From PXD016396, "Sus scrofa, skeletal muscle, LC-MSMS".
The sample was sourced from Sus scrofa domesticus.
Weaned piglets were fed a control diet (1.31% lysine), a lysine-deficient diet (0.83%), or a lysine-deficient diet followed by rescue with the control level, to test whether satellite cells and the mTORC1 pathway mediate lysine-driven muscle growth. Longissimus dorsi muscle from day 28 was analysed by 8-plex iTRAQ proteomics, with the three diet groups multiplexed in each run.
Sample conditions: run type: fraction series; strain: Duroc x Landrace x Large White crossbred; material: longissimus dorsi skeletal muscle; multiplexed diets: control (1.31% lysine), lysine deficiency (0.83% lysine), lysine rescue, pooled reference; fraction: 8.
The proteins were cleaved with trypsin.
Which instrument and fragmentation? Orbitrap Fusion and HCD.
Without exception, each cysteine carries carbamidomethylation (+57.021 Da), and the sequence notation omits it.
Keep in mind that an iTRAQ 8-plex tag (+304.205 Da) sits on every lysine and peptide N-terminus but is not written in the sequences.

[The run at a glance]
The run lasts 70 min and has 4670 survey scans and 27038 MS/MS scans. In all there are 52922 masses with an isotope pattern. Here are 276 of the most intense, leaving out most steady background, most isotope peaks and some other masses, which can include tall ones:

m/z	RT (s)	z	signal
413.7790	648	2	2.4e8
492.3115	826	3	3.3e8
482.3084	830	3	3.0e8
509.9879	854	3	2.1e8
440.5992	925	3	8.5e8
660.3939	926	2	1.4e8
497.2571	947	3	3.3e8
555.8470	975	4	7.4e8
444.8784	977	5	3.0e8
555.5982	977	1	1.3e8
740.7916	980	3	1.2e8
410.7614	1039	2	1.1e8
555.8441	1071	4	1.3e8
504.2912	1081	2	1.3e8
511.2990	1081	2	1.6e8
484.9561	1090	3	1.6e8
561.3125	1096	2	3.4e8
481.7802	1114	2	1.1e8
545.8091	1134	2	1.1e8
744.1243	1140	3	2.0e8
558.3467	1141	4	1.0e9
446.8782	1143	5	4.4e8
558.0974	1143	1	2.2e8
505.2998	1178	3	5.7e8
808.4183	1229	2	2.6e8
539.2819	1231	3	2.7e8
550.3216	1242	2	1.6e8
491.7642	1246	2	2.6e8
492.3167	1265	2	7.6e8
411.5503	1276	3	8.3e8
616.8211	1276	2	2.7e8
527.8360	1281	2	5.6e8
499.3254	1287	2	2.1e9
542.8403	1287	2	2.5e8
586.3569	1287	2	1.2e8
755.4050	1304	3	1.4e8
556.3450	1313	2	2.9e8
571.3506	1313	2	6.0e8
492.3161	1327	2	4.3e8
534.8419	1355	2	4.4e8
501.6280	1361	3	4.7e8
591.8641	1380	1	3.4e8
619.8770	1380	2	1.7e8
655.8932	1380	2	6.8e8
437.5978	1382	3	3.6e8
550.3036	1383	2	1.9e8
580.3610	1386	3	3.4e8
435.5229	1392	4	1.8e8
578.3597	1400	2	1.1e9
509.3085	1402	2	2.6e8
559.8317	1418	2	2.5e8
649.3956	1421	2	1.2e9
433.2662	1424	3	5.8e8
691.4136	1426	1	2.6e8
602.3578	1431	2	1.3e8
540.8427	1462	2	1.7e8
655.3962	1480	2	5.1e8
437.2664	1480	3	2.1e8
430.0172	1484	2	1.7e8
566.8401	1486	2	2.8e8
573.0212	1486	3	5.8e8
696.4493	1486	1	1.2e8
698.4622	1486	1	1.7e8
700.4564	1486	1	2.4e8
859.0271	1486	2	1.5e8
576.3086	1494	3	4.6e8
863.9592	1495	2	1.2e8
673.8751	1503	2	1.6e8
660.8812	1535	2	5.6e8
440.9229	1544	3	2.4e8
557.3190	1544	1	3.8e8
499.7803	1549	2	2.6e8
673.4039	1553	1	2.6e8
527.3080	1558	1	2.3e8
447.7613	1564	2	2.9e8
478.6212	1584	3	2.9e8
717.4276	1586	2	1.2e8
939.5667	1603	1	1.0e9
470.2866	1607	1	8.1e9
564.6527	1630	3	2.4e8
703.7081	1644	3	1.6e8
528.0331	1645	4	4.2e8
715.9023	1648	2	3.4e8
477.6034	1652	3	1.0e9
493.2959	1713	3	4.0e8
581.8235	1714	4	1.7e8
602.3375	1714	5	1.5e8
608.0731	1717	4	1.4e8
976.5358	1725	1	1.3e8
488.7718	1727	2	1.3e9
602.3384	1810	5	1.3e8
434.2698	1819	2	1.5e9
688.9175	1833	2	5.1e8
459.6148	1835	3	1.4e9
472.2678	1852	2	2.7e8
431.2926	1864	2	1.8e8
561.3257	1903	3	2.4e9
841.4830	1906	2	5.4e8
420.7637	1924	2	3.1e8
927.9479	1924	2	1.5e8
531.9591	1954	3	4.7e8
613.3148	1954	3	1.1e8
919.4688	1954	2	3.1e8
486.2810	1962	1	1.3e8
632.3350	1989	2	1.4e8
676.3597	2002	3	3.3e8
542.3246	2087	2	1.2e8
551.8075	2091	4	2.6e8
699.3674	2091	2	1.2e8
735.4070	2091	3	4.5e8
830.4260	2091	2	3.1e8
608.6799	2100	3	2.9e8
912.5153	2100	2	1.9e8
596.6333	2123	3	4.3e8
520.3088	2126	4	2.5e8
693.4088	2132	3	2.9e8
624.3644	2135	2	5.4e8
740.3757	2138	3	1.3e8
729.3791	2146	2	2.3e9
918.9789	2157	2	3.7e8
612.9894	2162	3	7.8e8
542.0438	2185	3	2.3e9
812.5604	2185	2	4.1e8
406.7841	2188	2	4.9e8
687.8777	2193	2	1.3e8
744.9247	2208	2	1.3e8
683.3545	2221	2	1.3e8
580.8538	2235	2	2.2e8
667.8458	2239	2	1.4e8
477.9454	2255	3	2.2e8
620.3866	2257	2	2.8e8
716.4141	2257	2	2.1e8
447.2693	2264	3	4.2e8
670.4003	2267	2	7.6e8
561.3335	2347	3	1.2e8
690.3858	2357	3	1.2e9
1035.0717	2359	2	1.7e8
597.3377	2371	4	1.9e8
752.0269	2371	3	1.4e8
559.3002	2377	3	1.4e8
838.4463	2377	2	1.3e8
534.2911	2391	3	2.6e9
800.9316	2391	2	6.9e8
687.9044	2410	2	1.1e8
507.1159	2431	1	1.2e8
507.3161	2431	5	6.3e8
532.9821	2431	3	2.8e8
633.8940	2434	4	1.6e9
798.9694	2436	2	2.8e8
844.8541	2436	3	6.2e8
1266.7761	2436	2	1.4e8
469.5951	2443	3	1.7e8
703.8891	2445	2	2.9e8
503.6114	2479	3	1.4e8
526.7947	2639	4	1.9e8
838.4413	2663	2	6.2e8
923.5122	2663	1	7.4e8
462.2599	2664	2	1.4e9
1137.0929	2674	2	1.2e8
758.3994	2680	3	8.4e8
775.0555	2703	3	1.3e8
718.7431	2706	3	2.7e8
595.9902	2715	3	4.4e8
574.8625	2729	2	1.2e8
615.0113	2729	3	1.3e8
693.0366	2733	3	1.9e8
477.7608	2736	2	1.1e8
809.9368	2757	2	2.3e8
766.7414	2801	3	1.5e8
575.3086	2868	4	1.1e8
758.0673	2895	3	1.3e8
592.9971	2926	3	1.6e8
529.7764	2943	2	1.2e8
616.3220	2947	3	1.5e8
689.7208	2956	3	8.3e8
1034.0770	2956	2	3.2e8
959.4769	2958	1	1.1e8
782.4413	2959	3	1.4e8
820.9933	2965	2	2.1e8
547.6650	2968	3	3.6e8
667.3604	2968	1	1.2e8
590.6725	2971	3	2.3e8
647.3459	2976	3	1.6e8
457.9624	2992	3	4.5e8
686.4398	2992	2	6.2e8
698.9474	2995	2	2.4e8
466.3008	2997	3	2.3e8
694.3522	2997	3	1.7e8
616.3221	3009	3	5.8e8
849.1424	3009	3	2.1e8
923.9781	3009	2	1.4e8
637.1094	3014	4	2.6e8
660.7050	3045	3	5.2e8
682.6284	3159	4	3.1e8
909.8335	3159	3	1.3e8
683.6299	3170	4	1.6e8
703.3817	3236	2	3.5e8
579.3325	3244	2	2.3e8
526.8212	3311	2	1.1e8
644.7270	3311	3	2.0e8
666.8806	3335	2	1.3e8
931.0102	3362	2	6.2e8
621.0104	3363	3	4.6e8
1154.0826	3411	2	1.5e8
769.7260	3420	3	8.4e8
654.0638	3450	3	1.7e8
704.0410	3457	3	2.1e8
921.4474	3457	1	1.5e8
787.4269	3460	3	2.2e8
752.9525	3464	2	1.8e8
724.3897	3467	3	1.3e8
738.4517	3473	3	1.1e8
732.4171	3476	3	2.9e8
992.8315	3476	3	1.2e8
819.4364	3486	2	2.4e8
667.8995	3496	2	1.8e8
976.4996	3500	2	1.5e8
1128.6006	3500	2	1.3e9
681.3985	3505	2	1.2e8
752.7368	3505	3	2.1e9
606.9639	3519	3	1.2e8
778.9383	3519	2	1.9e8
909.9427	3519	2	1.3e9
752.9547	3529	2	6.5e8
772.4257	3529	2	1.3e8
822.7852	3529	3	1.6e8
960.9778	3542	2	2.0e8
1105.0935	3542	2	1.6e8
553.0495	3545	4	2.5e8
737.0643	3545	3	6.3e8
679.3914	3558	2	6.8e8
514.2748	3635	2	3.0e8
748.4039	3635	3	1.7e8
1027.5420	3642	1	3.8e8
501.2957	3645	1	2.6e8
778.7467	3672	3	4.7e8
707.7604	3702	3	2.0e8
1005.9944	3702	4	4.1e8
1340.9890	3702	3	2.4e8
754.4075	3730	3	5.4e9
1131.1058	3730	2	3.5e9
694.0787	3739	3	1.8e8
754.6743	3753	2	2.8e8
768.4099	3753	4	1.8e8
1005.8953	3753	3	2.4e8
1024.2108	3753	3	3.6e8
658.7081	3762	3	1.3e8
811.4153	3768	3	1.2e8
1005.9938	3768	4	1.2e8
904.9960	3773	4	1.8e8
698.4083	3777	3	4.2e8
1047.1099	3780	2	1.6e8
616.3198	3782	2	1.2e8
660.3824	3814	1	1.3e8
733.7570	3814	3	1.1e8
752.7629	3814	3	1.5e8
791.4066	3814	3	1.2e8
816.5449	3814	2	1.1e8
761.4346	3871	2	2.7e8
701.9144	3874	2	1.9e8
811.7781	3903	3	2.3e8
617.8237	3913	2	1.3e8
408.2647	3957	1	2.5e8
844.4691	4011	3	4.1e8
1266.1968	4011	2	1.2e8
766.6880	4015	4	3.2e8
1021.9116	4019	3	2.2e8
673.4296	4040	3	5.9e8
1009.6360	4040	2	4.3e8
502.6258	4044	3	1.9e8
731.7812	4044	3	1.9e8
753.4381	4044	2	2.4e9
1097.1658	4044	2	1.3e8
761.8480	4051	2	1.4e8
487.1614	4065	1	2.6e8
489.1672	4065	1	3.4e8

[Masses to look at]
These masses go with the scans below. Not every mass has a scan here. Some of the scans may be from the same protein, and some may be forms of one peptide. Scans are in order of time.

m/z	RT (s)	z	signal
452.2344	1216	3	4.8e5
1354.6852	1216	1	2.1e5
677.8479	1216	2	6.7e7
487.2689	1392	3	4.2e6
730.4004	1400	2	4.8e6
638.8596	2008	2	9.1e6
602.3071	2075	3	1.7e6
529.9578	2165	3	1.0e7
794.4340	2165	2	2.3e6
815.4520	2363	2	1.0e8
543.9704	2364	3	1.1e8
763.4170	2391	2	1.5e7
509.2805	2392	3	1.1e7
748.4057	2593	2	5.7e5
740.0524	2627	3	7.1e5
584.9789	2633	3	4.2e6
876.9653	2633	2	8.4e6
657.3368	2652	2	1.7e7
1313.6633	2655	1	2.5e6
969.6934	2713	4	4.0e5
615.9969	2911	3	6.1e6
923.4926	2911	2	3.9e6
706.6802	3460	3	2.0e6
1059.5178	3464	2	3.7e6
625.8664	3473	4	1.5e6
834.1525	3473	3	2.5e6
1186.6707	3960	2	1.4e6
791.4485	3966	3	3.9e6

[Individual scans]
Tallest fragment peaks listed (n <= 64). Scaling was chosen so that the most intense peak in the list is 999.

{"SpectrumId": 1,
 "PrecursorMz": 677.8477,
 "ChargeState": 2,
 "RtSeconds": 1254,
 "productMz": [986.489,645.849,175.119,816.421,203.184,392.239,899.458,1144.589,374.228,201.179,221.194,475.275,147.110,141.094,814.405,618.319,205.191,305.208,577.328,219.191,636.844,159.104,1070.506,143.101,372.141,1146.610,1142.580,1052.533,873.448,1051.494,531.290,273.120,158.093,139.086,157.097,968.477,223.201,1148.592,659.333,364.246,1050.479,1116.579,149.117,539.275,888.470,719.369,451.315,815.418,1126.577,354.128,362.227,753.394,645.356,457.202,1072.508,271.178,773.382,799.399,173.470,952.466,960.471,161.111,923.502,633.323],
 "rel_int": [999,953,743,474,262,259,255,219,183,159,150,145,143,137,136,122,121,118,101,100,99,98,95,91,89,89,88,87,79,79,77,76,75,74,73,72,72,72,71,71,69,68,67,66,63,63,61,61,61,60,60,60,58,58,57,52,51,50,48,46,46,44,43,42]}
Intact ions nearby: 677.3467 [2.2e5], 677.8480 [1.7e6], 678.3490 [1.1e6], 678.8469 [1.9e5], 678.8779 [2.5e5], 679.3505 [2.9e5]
Fragment matches: y1 at 175.12; y5 at 531.29; y6 at 618.32; y7 at 719.37; y8 at 816.42; b1 at 392.24; b2 at 539.28; b7 at 952.47; y1-NH3 at 158.09; y2-NH3 at 273.12; y8-NH3 at 799.40; y9-CH4SO at 899.46; b7-CH4SO at 888.47; b9-CH4SO at 1116.58; a1 at 364.25; parent-CH4SO++ at 645.85
Best hit: SM(ox)PTSGALDR
Assignment confidence: secure

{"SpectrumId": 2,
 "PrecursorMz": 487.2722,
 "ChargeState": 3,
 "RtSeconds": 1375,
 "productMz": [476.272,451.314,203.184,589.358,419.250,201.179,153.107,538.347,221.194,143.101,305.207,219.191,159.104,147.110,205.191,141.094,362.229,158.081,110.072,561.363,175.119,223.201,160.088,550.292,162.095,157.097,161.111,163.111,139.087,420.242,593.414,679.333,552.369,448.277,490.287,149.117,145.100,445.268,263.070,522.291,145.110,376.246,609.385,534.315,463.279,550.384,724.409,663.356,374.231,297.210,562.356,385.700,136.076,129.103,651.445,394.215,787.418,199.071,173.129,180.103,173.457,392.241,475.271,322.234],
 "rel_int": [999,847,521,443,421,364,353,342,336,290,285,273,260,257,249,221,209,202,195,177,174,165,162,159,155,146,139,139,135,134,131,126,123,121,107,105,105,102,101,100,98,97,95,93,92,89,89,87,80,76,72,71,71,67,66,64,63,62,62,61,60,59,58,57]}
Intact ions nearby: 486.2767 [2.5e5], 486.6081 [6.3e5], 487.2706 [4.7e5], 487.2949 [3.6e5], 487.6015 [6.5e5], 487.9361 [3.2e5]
Fragment matches: y1 at 451.31; y2 at 538.35; y3 at 609.39; y4 at 724.41; b1 at 362.23; b2 at 476.27; b3 at 589.36; b5-CH4SO at 787.42; a2 at 448.28; a3 at 561.36
Best hit: GNLM(ox)DASK
Assignment confidence: secure

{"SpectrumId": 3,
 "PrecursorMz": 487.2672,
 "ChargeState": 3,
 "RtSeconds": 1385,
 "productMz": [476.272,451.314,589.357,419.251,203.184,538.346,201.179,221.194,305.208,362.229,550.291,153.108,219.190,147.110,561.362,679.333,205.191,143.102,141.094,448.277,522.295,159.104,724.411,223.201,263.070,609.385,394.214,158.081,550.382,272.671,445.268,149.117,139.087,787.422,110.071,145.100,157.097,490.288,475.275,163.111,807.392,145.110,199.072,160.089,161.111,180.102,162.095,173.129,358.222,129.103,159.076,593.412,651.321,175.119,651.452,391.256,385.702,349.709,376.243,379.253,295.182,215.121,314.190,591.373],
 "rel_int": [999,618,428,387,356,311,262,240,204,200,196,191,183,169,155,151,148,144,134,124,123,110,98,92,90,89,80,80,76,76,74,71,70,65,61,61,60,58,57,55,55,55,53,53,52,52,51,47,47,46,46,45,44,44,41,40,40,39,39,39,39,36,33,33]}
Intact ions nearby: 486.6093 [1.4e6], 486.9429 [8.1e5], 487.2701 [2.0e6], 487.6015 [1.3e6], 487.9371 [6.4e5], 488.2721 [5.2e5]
The same precursor as scan 2 and at about the same time. Recurring here: that scan's b1, b2, b3, y1, y2, y3 and y4.
Fragment matches: y1 at 451.31; y2 at 538.35; y3 at 609.39; y4 at 724.41; b1 at 362.23; b2 at 476.27; b3 at 589.36; y3-H2O at 591.37; b5-CH4SO at 787.42; a2 at 448.28; a3 at 561.36; tag ion at 305.21
Best hit: GNLM(ox)DASK
Assignment confidence: secure

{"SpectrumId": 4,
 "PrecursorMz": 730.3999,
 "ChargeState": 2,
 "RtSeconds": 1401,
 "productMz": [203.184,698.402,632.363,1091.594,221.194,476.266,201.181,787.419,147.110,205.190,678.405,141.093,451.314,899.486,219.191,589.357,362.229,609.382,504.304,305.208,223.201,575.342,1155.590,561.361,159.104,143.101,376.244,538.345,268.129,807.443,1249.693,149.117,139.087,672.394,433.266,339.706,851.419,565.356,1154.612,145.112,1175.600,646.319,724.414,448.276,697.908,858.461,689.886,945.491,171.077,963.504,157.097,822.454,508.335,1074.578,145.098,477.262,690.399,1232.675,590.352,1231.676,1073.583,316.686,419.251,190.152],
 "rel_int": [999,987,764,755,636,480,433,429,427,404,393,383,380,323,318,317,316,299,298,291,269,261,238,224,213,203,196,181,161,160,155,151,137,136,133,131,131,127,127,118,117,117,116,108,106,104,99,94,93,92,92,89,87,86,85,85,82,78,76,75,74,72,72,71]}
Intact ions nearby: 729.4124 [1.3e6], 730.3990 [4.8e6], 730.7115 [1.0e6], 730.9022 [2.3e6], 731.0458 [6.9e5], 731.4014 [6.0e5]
The same neutral mass as scan 3, at another charge and at about the same time. The peaks in common include that scan's b1, b3, y1, y2, y3 and y4.
Fragment matches: y1 at 451.31; y2 at 538.35; y3 at 609.38; y4 at 724.41; b1 at 362.23; b3 at 589.36; b5 at 851.42; y5-CH4SO at 807.44; b4-CH4SO at 672.39; b5-CH4SO at 787.42; b6-CH4SO at 858.46; b7-CH4SO at 945.49; a2 at 448.28; a3 at 561.36; parent-CH4SO++ at 698.40; tag ion at 305.21
Best hit: GNLM(ox)DASK
Assignment confidence: probable

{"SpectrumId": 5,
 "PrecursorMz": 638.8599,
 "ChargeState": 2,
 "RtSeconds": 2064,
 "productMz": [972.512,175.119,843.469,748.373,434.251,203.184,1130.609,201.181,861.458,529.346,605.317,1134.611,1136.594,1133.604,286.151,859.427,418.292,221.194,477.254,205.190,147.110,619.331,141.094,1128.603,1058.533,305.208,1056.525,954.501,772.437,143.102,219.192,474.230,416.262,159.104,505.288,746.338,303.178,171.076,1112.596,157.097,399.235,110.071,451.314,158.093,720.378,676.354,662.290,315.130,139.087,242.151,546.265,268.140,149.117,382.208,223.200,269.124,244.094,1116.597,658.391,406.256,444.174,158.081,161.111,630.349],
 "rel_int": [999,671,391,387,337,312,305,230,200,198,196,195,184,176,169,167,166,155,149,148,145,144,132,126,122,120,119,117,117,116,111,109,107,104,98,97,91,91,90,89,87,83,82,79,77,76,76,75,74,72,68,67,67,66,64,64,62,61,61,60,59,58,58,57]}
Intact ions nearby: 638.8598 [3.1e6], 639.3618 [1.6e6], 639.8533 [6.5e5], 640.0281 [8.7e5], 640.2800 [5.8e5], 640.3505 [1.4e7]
Fragment matches: y1 at 175.12; y2 at 303.18; y3 at 416.26; y4 at 529.35; y5 at 658.39; y6 at 772.44; y7 at 843.47; b1 at 434.25; b2 at 505.29; b3 at 619.33; b4 at 748.37; b5 at 861.46; y1-NH3 at 158.09; y2-NH3 at 286.15; y3-NH3 at 399.24; a1 at 406.26; a4 at 720.38; parent-NH3++ at 630.35; int(ANE) at 315.13
Best hit: EANEILQR
Assignment confidence: secure

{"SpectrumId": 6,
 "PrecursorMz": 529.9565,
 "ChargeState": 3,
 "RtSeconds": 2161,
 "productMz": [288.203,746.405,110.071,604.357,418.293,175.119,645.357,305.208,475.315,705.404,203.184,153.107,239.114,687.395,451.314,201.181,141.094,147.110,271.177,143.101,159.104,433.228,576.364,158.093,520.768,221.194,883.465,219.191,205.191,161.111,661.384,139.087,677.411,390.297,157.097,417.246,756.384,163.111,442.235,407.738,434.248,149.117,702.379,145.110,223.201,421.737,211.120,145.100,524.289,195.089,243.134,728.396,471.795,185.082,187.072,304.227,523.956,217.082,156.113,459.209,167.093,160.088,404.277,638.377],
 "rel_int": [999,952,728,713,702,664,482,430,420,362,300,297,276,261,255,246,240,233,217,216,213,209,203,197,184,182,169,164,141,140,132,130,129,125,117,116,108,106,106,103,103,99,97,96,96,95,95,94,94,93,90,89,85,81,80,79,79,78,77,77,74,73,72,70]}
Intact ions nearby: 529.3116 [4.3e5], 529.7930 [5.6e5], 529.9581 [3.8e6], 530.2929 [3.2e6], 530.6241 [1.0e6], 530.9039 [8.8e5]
Fragment matches: y1 at 175.12; y2 at 288.20; y3 at 417.25; y5 at 645.36; y6 at 746.41; y7 at 883.47; y7++ at 442.24; b1 at 418.29; b2 at 475.32; b3 at 604.36; b4 at 705.40; b5++ at 421.74; y1-NH3 at 158.09; y2-NH3 at 271.18; y6-H2O at 728.40; y7-H2O++ at 433.23; b4-H2O at 687.40; b7-H2O++ at 520.77; a3 at 576.36; a4 at 677.41; parent-H2O+++ at 523.96; parent-NH3+++ at 524.29; int(GE) at 187.07; int(TH-CO) at 211.12; int(TD) at 217.08; int(TH) at 239.11; int(IE) at 243.13; int(TDIE) at 459.21; imm H at 110.07
Best hit: IGETHTDIELR
Assignment confidence: secure

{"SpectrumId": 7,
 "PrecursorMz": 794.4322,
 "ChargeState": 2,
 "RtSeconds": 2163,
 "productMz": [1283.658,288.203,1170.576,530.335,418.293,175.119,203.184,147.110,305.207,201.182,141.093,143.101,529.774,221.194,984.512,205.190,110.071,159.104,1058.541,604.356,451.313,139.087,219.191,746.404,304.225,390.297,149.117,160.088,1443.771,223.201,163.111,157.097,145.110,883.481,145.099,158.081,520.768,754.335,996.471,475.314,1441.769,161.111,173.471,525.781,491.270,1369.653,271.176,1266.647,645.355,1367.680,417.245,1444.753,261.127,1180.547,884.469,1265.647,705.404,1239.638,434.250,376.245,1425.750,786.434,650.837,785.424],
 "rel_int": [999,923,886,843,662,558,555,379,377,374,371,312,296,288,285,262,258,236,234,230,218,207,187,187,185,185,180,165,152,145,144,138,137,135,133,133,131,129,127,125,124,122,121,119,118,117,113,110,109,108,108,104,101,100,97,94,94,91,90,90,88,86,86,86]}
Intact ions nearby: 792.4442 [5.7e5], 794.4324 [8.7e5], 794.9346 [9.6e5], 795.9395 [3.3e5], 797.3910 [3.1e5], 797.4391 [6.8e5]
Same neutral mass as scan 6, in a different charge state and at about the same time. Recurring here: that scan's b2, b3, b4, y1, y2, y3, y5 and y6.
Fragment matches: y1 at 175.12; y2 at 288.20; y3 at 417.25; y4 at 530.34; y5 at 645.36; y6 at 746.40; y8 at 984.51; y10 at 1170.58; b1 at 418.29; b2 at 475.31; b3 at 604.36; b4 at 705.40; b7 at 1058.54; b7++ at 529.77; b9++ at 650.84; y2-NH3 at 271.18; b7-H2O++ at 520.77; a1 at 390.30; parent-H2O++ at 785.42; imm H at 110.07
Best hit: IGETHTDIELR
Assignment confidence: secure

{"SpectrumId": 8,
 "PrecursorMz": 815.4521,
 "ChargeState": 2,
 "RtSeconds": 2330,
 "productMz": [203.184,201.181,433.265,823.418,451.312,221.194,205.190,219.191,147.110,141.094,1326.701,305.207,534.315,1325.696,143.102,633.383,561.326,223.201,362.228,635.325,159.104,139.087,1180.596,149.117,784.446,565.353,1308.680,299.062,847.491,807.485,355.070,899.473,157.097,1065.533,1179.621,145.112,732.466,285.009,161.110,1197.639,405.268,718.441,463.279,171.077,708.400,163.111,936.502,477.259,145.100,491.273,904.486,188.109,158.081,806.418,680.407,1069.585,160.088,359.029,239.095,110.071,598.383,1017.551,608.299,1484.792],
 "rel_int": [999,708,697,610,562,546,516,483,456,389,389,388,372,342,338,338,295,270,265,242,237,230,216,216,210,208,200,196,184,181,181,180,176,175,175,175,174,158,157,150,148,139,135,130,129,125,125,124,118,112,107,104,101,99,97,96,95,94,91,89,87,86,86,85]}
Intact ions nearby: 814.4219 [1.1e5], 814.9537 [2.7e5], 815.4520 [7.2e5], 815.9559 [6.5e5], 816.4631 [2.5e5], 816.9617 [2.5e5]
Fragment matches: y1 at 451.31; y2 at 565.35; y4 at 807.49; y6 at 1069.59; y7 at 1197.64; b1 at 433.27; b2 at 561.33; b3 at 708.40; b4 at 823.42; b5 at 936.50; b6 at 1065.53; y5-H2O at 904.49; y7-H2O at 1179.62; y7-NH3 at 1180.60; a1 at 405.27; a3 at 680.41
Best hit: QQFDLENK
Assignment confidence: secure

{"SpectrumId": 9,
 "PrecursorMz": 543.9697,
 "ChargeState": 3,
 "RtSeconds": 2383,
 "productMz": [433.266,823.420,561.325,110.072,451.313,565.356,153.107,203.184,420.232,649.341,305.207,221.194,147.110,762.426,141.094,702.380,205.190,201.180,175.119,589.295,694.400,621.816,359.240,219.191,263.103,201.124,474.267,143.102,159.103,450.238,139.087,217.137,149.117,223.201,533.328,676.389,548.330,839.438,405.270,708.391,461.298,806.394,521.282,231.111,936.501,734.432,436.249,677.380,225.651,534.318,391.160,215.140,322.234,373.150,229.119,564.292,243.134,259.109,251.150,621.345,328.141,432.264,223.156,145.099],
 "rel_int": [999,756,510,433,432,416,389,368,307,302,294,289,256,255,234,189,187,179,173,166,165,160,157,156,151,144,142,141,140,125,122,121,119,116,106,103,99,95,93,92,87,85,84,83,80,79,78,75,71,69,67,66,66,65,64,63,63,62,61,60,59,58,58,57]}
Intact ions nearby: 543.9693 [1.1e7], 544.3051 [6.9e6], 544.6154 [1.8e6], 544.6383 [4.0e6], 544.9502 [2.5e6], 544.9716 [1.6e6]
The same neutral mass as scan 8, at another charge. Shared peaks include scan 8's b1, b2, b3, b4, b5, y1 and y2.
Fragment matches: y1 at 451.31; y2 at 565.36; y3 at 694.40; b1 at 433.27; b2 at 561.33; b3 at 708.39; b4 at 823.42; b5 at 936.50; y2-NH3 at 548.33; y3-H2O at 676.39; y3-NH3 at 677.38; b4-NH3 at 806.39; a1 at 405.27; a2 at 533.33; int(QFD) at 391.16
Best hit: QQFDLENK
Assignment confidence: secure

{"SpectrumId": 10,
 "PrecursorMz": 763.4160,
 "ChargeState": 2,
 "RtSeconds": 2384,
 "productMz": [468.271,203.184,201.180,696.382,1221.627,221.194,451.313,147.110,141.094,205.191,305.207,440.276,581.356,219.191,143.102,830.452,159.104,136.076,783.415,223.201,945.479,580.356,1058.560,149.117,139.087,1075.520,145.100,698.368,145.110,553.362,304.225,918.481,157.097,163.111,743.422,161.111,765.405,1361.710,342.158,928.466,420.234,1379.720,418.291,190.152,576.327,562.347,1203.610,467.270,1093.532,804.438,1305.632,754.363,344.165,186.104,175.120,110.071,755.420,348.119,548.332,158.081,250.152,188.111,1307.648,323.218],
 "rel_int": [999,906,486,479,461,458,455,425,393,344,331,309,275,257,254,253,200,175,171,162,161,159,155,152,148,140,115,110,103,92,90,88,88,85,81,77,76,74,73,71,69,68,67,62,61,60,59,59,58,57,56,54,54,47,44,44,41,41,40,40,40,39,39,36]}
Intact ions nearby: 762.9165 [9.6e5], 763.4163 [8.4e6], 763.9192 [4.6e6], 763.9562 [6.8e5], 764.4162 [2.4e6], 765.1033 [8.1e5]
Fragment matches: y1 at 451.31; y2 at 580.36; y3 at 743.42; y4 at 830.45; y5 at 945.48; y6 at 1058.56; b1 at 468.27; b2 at 581.36; b3 at 696.38; b4 at 783.42; b6 at 1075.52; y2-H2O at 562.35; b4-H2O at 765.41; b5-H2O at 928.47; a1 at 440.28; a2 at 553.36; a4 at 755.42; imm Y at 136.08
Best hit: YIDSYEK
Assignment confidence: secure

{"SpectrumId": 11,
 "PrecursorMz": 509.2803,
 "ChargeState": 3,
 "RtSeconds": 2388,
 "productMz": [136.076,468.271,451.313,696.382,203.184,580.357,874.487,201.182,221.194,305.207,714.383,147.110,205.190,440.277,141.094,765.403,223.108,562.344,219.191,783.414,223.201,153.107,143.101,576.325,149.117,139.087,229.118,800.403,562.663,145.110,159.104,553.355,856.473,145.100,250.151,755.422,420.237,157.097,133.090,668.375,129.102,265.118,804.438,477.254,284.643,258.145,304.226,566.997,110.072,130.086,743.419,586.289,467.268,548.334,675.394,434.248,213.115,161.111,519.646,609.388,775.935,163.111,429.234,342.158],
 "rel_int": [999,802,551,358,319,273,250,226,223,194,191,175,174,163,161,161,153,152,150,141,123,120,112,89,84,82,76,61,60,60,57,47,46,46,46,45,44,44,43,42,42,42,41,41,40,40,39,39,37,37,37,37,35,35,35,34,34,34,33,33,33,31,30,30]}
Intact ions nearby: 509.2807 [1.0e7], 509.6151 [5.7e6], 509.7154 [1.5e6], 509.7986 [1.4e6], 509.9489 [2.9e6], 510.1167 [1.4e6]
The same neutral mass as scan 10, at another charge and at about the same time. Recurring here: scan 10's b1, b3, b4, y1, y2 and y3.
Fragment matches: y1 at 451.31; y2 at 580.36; y3 at 743.42; b1 at 468.27; b3 at 696.38; b4 at 783.41; y2-H2O at 562.34; b4-H2O at 765.40; a1 at 440.28; a4 at 755.42; int(ID) at 229.12; imm Y at 136.08
Best hit: YIDSYEK
Assignment confidence: secure

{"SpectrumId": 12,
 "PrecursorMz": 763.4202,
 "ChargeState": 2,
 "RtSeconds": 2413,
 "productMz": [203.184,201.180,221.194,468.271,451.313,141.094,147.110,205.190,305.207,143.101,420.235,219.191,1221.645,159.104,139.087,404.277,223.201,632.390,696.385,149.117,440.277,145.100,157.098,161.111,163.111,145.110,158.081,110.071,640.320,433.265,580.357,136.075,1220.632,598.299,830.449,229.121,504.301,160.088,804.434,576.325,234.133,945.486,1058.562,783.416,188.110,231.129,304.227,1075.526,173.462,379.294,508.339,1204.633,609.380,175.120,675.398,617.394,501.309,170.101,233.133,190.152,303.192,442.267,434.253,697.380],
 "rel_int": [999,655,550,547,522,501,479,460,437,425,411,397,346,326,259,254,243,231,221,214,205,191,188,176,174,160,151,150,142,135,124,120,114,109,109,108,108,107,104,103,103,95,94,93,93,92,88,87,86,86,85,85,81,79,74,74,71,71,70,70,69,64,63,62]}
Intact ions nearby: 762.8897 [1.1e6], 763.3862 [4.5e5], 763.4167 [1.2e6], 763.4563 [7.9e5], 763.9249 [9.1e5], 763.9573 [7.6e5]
The same neutral mass as scan 11, at another charge and at about the same time. Recurring here: scan 11's b1, b3, b4, y1 and y2.
Fragment matches: y1 at 451.31; y2 at 580.36; y4 at 830.45; y5 at 945.49; y6 at 1058.56; b1 at 468.27; b3 at 696.39; b4 at 783.42; b6 at 1075.53; a1 at 440.28; imm Y at 136.08
Best hit: YIDSYEK
Assignment confidence: secure

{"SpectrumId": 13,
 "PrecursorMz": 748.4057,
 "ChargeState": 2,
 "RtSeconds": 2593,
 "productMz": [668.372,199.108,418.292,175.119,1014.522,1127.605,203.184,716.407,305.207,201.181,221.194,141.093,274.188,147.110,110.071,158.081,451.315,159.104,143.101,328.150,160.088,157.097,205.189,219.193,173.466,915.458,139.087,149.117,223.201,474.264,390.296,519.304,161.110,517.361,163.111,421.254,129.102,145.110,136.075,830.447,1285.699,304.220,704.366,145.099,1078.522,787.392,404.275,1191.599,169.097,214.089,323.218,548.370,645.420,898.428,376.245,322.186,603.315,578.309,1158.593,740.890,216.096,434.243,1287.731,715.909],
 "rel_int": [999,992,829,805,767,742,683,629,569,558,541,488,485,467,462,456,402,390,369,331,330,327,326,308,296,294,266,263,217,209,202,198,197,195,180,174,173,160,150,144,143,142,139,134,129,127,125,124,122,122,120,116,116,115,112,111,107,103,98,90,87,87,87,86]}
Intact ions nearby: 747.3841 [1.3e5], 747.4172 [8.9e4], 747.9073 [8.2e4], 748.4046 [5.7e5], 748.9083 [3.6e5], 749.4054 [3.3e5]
Fragment matches: y1 at 175.12; y2 at 274.19; y4 at 474.26; y5 at 603.32; y6 at 704.37; y9 at 1078.52; b1 at 418.29; b2 at 517.36; b3 at 645.42; y7-CH4SO at 787.39; y8-CH4SO at 915.46; y9-CH4SO at 1014.52; a1 at 390.30; parent-CH4SO++ at 716.41
Best hit: IVQM(ox)TEAEVR
Assignment confidence: secure

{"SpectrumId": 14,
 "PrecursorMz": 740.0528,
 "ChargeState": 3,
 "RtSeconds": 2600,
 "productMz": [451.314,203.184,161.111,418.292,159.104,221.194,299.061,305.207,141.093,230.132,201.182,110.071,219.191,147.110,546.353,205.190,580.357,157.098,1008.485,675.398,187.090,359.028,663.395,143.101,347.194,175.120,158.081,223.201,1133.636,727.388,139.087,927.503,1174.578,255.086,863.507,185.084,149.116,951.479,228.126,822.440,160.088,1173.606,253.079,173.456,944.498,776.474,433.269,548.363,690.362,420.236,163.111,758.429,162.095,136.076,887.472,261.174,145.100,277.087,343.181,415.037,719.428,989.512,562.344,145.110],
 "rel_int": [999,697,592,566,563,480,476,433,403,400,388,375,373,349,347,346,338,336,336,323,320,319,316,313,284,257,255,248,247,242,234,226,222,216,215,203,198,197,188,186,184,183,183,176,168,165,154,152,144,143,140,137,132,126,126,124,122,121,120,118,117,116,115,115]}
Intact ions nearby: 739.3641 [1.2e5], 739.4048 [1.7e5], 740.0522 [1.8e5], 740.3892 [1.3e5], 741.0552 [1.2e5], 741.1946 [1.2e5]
Fragment matches: y1 at 451.31; y2 at 580.36; y3 at 727.39; y5 at 927.50; b1 at 418.29; b2 at 546.35; b3 at 675.40; b4 at 822.44; b5 at 951.48; b6 at 1008.49; y2-H2O at 562.34; y3-CH4SO at 663.40; y4-CH4SO at 776.47; y5-CH4SO at 863.51; y10-NH3++ at 690.36; b4-CH4SO at 758.43; b5-CH4SO at 887.47; b8-H2O at 1174.58
Best hit: LQEM(ox)EGPSVSIM(ox)EK
Assignment confidence: secure

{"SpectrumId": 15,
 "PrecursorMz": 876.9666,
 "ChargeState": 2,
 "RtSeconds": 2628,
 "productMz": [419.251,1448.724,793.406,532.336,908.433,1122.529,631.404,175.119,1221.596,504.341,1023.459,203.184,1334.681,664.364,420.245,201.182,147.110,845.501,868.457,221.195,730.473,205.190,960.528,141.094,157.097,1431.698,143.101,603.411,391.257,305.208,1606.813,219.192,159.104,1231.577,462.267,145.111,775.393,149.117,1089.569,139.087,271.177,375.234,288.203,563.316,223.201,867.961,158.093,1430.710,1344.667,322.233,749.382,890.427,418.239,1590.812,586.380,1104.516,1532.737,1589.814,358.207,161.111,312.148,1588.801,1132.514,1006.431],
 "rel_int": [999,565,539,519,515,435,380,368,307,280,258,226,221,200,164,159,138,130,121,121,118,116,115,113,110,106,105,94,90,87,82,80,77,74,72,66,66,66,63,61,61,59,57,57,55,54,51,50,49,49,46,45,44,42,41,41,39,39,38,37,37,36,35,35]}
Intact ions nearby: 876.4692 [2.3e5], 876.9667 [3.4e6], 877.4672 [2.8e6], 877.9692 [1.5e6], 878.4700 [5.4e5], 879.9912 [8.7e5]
Fragment matches: y1 at 175.12; y2 at 288.20; y3 at 375.23; y4 at 462.27; y5 at 563.32; y6 at 664.36; y7 at 793.41; y8 at 908.43; y9 at 1023.46; y10 at 1122.53; y11 at 1221.60; y12 at 1334.68; b1 at 419.25; b2 at 532.34; b3 at 631.40; b4 at 730.47; b5 at 845.50; b6 at 960.53; b7 at 1089.57; y1-NH3 at 158.09; y2-NH3 at 271.18; y3-NH3 at 358.21; y7-H2O at 775.39; y8-H2O at 890.43; y9-NH3 at 1006.43; y10-H2O at 1104.52; b11-NH3 at 1448.72; a1 at 391.26; a2 at 504.34; a3 at 603.41; parent-H2O++ at 867.96; parent-NH3++ at 868.46
Best hit: NLVVDDETTSSLR
Assignment confidence: secure

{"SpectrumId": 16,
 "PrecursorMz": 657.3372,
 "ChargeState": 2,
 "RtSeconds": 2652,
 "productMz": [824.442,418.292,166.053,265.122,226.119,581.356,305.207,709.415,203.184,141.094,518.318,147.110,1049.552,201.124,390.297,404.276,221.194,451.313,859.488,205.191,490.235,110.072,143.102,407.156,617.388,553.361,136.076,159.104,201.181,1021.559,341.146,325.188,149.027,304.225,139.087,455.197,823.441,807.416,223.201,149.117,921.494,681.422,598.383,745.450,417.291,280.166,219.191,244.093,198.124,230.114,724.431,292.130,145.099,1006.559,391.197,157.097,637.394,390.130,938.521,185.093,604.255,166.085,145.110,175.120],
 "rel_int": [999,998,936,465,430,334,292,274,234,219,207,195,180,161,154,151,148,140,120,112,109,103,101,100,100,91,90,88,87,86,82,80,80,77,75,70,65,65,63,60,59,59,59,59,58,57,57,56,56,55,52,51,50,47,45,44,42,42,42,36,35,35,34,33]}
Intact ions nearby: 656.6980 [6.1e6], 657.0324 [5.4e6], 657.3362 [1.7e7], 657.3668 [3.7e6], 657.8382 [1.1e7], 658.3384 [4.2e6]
Fragment matches: y1 at 166.05; y2 at 265.12; y4 at 490.24; b1 at 418.29; b2 at 581.36; b3 at 709.42; b4 at 824.44; b5 at 921.49; b6 at 1049.55; y2-CH4SO at 201.12; b4-NH3 at 807.42; a1 at 390.30; a2 at 553.36; a3 at 681.42; a6 at 1021.56; int(PQ-CO) at 198.12; int(PQ) at 226.12; int(QD) at 244.09; int(YQ) at 292.13; int(PQV) at 325.19; int(QDP) at 341.15; int(YQD) at 407.16; imm Y at 136.08
Best hit: IYQDPQVM(ox)
Assignment confidence: secure

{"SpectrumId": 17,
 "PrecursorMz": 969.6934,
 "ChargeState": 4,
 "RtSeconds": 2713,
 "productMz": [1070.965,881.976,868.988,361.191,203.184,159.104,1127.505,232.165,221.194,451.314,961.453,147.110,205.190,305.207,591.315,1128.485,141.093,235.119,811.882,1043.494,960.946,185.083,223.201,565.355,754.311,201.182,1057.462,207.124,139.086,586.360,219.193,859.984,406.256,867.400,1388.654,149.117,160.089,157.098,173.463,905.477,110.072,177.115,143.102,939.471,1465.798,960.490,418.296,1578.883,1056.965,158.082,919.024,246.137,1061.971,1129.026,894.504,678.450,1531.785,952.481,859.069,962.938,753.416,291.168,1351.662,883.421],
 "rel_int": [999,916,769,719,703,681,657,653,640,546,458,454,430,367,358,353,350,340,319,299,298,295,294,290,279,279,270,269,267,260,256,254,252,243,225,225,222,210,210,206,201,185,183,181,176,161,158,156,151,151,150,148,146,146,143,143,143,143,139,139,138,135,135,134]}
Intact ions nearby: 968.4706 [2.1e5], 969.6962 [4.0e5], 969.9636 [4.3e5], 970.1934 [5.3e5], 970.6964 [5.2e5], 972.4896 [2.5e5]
Fragment matches: y1 at 451.31; y2 at 565.36; y3 at 678.45; y5 at 894.50; y9 at 1388.65; y11++ at 811.88; b3 at 754.31; b4 at 867.40; b13++ at 962.94; b15++ at 1070.97; b16++ at 1127.51; b19+++ at 859.07; b15-H2O++ at 1061.97; imm H at 110.07
Best hit: CCELPGLRDEETCSELPHSCSCSEINK
Assignment confidence: probable

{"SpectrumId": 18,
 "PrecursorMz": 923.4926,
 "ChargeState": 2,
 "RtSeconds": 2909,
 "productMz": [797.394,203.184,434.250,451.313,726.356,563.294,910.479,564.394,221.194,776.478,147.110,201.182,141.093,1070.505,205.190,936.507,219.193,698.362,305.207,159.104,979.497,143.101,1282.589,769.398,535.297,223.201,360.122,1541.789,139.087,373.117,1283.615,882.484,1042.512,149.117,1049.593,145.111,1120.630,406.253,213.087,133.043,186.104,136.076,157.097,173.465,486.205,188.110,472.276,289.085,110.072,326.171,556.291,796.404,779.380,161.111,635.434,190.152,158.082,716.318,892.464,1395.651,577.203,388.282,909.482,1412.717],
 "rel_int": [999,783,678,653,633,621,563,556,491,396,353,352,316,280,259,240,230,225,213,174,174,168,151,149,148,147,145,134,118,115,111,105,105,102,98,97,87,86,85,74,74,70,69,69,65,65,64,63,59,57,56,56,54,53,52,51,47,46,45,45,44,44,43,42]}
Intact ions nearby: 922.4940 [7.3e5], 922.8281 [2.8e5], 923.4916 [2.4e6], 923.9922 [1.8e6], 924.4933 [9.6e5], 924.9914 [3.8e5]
Fragment matches: y1 at 451.31; y2 at 564.39; y4 at 776.48; y5 at 936.51; y6 at 1049.59; y7 at 1120.63; y9 at 1412.72; b1 at 434.25; b2 at 563.29; b3 at 726.36; b4 at 797.39; b5 at 910.48; b6 at 1070.51; b8 at 1282.59; b9 at 1395.65; b4-H2O at 779.38; b5-H2O at 892.46; a1 at 406.25; a2 at 535.30; a3 at 698.36; a4 at 769.40; a5 at 882.48; a6 at 1042.51; int(PD) at 213.09; int(PDL) at 326.17; int(CPD) at 373.12; imm C(cam) at 133.04; imm Y at 136.08
Best hit: EEYAICPDLK
Assignment confidence: secure

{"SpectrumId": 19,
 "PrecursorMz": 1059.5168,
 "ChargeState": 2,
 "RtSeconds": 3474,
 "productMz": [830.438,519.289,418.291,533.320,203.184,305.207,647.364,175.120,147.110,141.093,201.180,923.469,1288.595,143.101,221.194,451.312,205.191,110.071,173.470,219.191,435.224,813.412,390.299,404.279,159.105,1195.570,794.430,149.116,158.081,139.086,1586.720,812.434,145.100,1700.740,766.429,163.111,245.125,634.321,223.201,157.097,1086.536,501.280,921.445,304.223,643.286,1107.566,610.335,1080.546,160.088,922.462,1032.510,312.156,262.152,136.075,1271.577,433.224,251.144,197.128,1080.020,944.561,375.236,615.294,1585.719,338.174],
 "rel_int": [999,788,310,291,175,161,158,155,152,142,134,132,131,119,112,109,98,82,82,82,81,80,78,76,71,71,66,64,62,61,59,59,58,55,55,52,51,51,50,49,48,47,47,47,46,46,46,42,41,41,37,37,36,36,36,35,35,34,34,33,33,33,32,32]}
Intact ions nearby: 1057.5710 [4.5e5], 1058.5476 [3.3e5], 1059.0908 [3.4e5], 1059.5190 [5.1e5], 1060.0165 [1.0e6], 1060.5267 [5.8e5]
Fragment matches: y1 at 175.12; y2 at 262.15; y3 at 375.24; y5 at 519.29; y6 at 634.32; y8 at 830.44; y10 at 1032.51; y11 at 1195.57; y14 at 1585.72; y15 at 1700.74; b1 at 418.29; b2 at 533.32; b3 at 647.36; b4 at 794.43; b5 at 923.47; b6 at 1086.54; b8 at 1288.60; y2-NH3 at 245.13; y5-H2O at 501.28; y8-H2O at 812.43; y8-NH3 at 813.41; b8-NH3 at 1271.58; a1 at 390.30; int(PV) at 197.13; int(DPV) at 312.16; imm Y at 136.08; y14 isotope at 1586.72
Best hit: IDNFEYSDPVDGSISR
Assignment confidence: secure

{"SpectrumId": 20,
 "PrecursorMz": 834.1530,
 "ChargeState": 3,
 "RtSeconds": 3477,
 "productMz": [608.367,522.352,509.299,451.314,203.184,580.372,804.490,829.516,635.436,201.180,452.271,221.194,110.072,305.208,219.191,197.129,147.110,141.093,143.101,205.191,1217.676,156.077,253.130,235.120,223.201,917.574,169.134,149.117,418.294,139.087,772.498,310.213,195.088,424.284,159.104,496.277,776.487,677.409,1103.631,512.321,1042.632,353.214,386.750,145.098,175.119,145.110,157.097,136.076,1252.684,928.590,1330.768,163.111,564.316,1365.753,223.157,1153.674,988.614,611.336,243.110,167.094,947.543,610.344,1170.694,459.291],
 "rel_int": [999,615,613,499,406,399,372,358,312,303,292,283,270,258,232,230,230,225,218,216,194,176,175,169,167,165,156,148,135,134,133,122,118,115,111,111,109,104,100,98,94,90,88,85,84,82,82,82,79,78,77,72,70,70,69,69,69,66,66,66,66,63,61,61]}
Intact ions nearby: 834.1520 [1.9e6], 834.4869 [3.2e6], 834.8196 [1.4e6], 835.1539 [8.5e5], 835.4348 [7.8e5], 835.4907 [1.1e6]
Fragment matches: y1 at 451.31; y2 at 522.35; y3 at 635.44; y4 at 772.50; y4++ at 386.75; y5 at 829.52; y6 at 928.59; y7 at 1042.63; y8 at 1170.69; b2 at 509.30; b3 at 608.37; b5 at 804.49; b6 at 917.57; b7 at 988.61; b8 at 1103.63; b10 at 1217.68; b11 at 1330.77; y8-NH3 at 1153.67; a1 at 424.28; a3 at 580.37; int(GV) at 157.10; int(GH-CO) at 167.09; int(VP-CO) at 169.13; int(GH) at 195.09; int(VP) at 197.13; int(QN) at 243.11; int(PVI) at 310.21; int(GVPV) at 353.21; int(PVIAD) at 496.28; imm H at 110.07
Best hit: FGVPVIADGGIQNVGHIAK
Assignment confidence: secure

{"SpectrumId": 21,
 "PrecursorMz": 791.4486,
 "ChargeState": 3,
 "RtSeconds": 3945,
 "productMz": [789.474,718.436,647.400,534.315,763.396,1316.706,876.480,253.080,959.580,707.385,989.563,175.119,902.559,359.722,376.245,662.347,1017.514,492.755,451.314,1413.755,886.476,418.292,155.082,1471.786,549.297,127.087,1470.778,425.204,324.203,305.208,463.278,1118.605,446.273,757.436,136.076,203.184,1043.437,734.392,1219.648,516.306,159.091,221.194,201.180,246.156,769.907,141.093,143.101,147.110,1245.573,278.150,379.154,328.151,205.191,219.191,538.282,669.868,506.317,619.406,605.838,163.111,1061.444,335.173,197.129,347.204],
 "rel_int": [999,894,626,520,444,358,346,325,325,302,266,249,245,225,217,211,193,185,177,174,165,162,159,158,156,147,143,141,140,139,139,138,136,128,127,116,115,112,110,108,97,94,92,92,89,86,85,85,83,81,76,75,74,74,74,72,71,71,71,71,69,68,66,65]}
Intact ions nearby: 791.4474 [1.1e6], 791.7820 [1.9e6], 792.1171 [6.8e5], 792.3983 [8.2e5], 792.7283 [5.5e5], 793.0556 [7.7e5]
Fragment matches: y1 at 175.12; y2 at 246.16; y3 at 347.20; y4 at 446.27; y6 at 662.35; y7 at 763.40; y8 at 876.48; y9 at 989.56; y10 at 1118.61; y11 at 1219.65; y12 at 1316.71; y13 at 1413.76; y13++ at 707.39; y14 at 1470.78; b1 at 376.25; b2 at 463.28; b3 at 534.32; b4 at 647.40; b5 at 718.44; b6 at 789.47; b7 at 902.56; b8 at 959.58; b3-H2O at 516.31; a3 at 506.32; a4 at 619.41; int(GP-CO) at 127.09; int(GP) at 155.08; int(PTE) at 328.15; int(PPTE) at 425.20; y14 isotope at 1471.79
Best hit: ASALAAIGPPTELLTSEVTAR
Assignment confidence: secure

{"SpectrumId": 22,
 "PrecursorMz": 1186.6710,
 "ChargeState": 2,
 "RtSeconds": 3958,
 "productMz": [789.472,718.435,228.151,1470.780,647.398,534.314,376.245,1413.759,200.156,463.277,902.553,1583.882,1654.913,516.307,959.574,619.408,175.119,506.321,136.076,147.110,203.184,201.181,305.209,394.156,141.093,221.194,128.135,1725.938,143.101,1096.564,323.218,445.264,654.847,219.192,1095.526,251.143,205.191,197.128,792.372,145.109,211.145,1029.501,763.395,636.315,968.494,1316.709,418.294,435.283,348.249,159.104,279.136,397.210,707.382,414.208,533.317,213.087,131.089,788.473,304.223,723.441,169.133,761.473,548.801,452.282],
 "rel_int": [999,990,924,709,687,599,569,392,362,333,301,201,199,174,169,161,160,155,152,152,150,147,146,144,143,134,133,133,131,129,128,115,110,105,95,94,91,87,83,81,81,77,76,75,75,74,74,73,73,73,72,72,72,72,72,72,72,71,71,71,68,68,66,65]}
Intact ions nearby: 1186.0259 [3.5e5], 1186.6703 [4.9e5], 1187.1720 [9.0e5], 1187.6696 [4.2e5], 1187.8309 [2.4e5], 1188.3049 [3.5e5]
The same neutral mass as scan 21, at another charge and at about the same time. The peaks in common include that scan's b7, b8, y1, y7, y12, y13, y13++ and y14.
Fragment matches: y1 at 175.12; y7 at 763.40; y12 at 1316.71; y13 at 1413.76; y13++ at 707.38; y14 at 1470.78; y15 at 1583.88; y16 at 1654.91; y17 at 1725.94; b1 at 376.25; b2 at 463.28; b3 at 534.31; b4 at 647.40; b5 at 718.44; b6 at 789.47; b7 at 902.55; b8 at 959.57; b2-H2O at 445.26; b3-H2O at 516.31; a1 at 348.25; a2 at 435.28; a3 at 506.32; a4 at 619.41
Best hit: ASALAAIGPPTELLTSEVTAR
Assignment confidence: secure

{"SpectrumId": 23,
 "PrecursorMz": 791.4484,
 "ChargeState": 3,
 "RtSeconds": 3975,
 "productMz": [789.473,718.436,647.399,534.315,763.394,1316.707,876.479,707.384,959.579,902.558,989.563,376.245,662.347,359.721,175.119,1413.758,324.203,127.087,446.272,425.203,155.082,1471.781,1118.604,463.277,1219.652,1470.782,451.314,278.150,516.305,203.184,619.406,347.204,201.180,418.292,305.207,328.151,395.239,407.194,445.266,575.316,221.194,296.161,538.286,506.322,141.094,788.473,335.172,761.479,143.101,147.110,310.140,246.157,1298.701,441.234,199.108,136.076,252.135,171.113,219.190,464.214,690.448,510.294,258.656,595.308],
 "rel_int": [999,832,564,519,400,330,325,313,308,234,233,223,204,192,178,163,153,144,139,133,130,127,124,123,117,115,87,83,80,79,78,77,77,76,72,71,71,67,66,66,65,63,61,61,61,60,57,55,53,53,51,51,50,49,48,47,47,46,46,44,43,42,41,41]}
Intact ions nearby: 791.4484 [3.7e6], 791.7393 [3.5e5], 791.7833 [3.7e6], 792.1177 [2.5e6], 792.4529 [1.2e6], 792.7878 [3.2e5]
Same precursor as scan 21. Recurring here: scan 21's y8, y9, y10, y11, y12, y13, y13++ and y14.
Fragment matches: y1 at 175.12; y2 at 246.16; y3 at 347.20; y4 at 446.27; y5 at 575.32; y6 at 662.35; y7 at 763.39; y8 at 876.48; y9 at 989.56; y10 at 1118.60; y11 at 1219.65; y12 at 1316.71; y13 at 1413.76; y13++ at 707.38; y14 at 1470.78; b1 at 376.25; b2 at 463.28; b3 at 534.32; b4 at 647.40; b5 at 718.44; b6 at 789.47; b7 at 902.56; b8 at 959.58; y12-H2O at 1298.70; b2-H2O at 445.27; b3-H2O at 516.31; a3 at 506.32; a4 at 619.41; a5 at 690.45; a6 at 761.48; int(GP-CO) at 127.09; int(GP) at 155.08; int(IG) at 171.11; int(PT) at 199.11; int(GPP) at 252.14; int(PPT-H2O) at 278.15; int(PPT) at 296.16; int(PTE-H2O) at 310.14; int(PTE) at 328.15; int(PPTE) at 425.20; int(PTEL) at 441.23; int(PPTEL) at 538.29; y14 isotope at 1471.78
Best hit: ASALAAIGPPTELLTSEVTAR
Assignment confidence: secure

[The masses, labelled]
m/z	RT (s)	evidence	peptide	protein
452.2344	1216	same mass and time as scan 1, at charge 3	SM(ox)PTSGALDR	Phosphoglucomutase-1 (A0A480K2R3)
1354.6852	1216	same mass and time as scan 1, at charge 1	SM(ox)PTSGALDR	Phosphoglucomutase-1 (A0A480K2R3)
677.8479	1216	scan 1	SM(ox)PTSGALDR	Phosphoglucomutase-1 (A0A480K2R3)
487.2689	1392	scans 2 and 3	GNLM(ox)DASK	Phosphoglucomutase-1 (A0A480K2R3)
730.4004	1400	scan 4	GNLM(ox)DASK	Phosphoglucomutase-1 (A0A480K2R3)
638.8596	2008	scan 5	EANEILQR	IMPDH
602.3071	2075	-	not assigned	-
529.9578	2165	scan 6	IGETHTDIELR	Collagen alpha-1(XIV) chain (A0A480NIR7)
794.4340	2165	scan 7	IGETHTDIELR	Collagen alpha-1(XIV) chain (A0A480NIR7)
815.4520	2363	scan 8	QQFDLENK	Phosphoglucomutase-1 (A0A480K2R3)
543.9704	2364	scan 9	QQFDLENK	Phosphoglucomutase-1 (A0A480K2R3)
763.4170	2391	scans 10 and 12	YIDSYEK	Phosphoglucomutase-1 (A0A480K2R3)
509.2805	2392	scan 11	YIDSYEK	Phosphoglucomutase-1 (A0A480K2R3)
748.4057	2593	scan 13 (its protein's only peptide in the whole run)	IVQM(ox)TEAEVR	PPP1CB (rests on one peptide)
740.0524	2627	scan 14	LQEM(ox)EGPSVSIM(ox)EK	Collagen alpha-1(XIV) chain (A0A480NIR7)
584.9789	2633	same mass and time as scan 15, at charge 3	NLVVDDETTSSLR	Collagen alpha-1(XIV) chain (A0A480NIR7)
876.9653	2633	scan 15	NLVVDDETTSSLR	Collagen alpha-1(XIV) chain (A0A480NIR7)
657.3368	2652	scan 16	IYQDPQVM(ox)	Phosphoglucomutase-1 (A0A480K2R3)
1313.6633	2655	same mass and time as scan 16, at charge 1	IYQDPQVM(ox)	Phosphoglucomutase-1 (A0A480K2R3)
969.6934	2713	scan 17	CCELPGLRDEETCSELPHSCSCSEINK	Collagen alpha-1(XIV) chain (A0A480NIR7)
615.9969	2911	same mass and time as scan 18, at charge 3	EEYAICPDLK	Phosphoglucomutase-1 (A0A480K2R3)
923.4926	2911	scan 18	EEYAICPDLK	Phosphoglucomutase-1 (A0A480K2R3)
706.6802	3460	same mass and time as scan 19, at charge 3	IDNFEYSDPVDGSISR	Phosphoglucomutase-1 (A0A480K2R3)
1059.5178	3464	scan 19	IDNFEYSDPVDGSISR	Phosphoglucomutase-1 (A0A480K2R3)
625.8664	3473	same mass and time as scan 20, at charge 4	FGVPVIADGGIQNVGHIAK	IMPDH
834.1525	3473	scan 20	FGVPVIADGGIQNVGHIAK	IMPDH
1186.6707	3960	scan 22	ASALAAIGPPTELLTSEVTAR	Collagen alpha-1(XIV) chain (A0A480NIR7)
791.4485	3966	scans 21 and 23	ASALAAIGPPTELLTSEVTAR	Collagen alpha-1(XIV) chain (A0A480NIR7)

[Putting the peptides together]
- Scans 1, 2, 3, 4, 8, 9, 10, 11, 12, 16, 18 and 19: 7 peptides of Phosphoglucomutase-1 (A0A480K2R3). These scans cover residues 183-192, 201-208, 362-371, 391-398, 499-514, 545-551 and 556-563 of its 590 residues.
- Scans 5 and 20: 2 peptides of Inosine-5'-monophosphate dehydrogenase (IMPDH, A0A8D1T823). These scans cover residues 908-915 and 1069-1087 of its 1226 residues.
- Scans 6, 7, 14, 15, 17, 21, 22 and 23: 5 peptides of Collagen alpha-1(XIV) chain (A0A480NIR7). These scans cover residues 347-367, 492-502, 740-752, 991-1004 and 1432-1458 of its 1796 residues.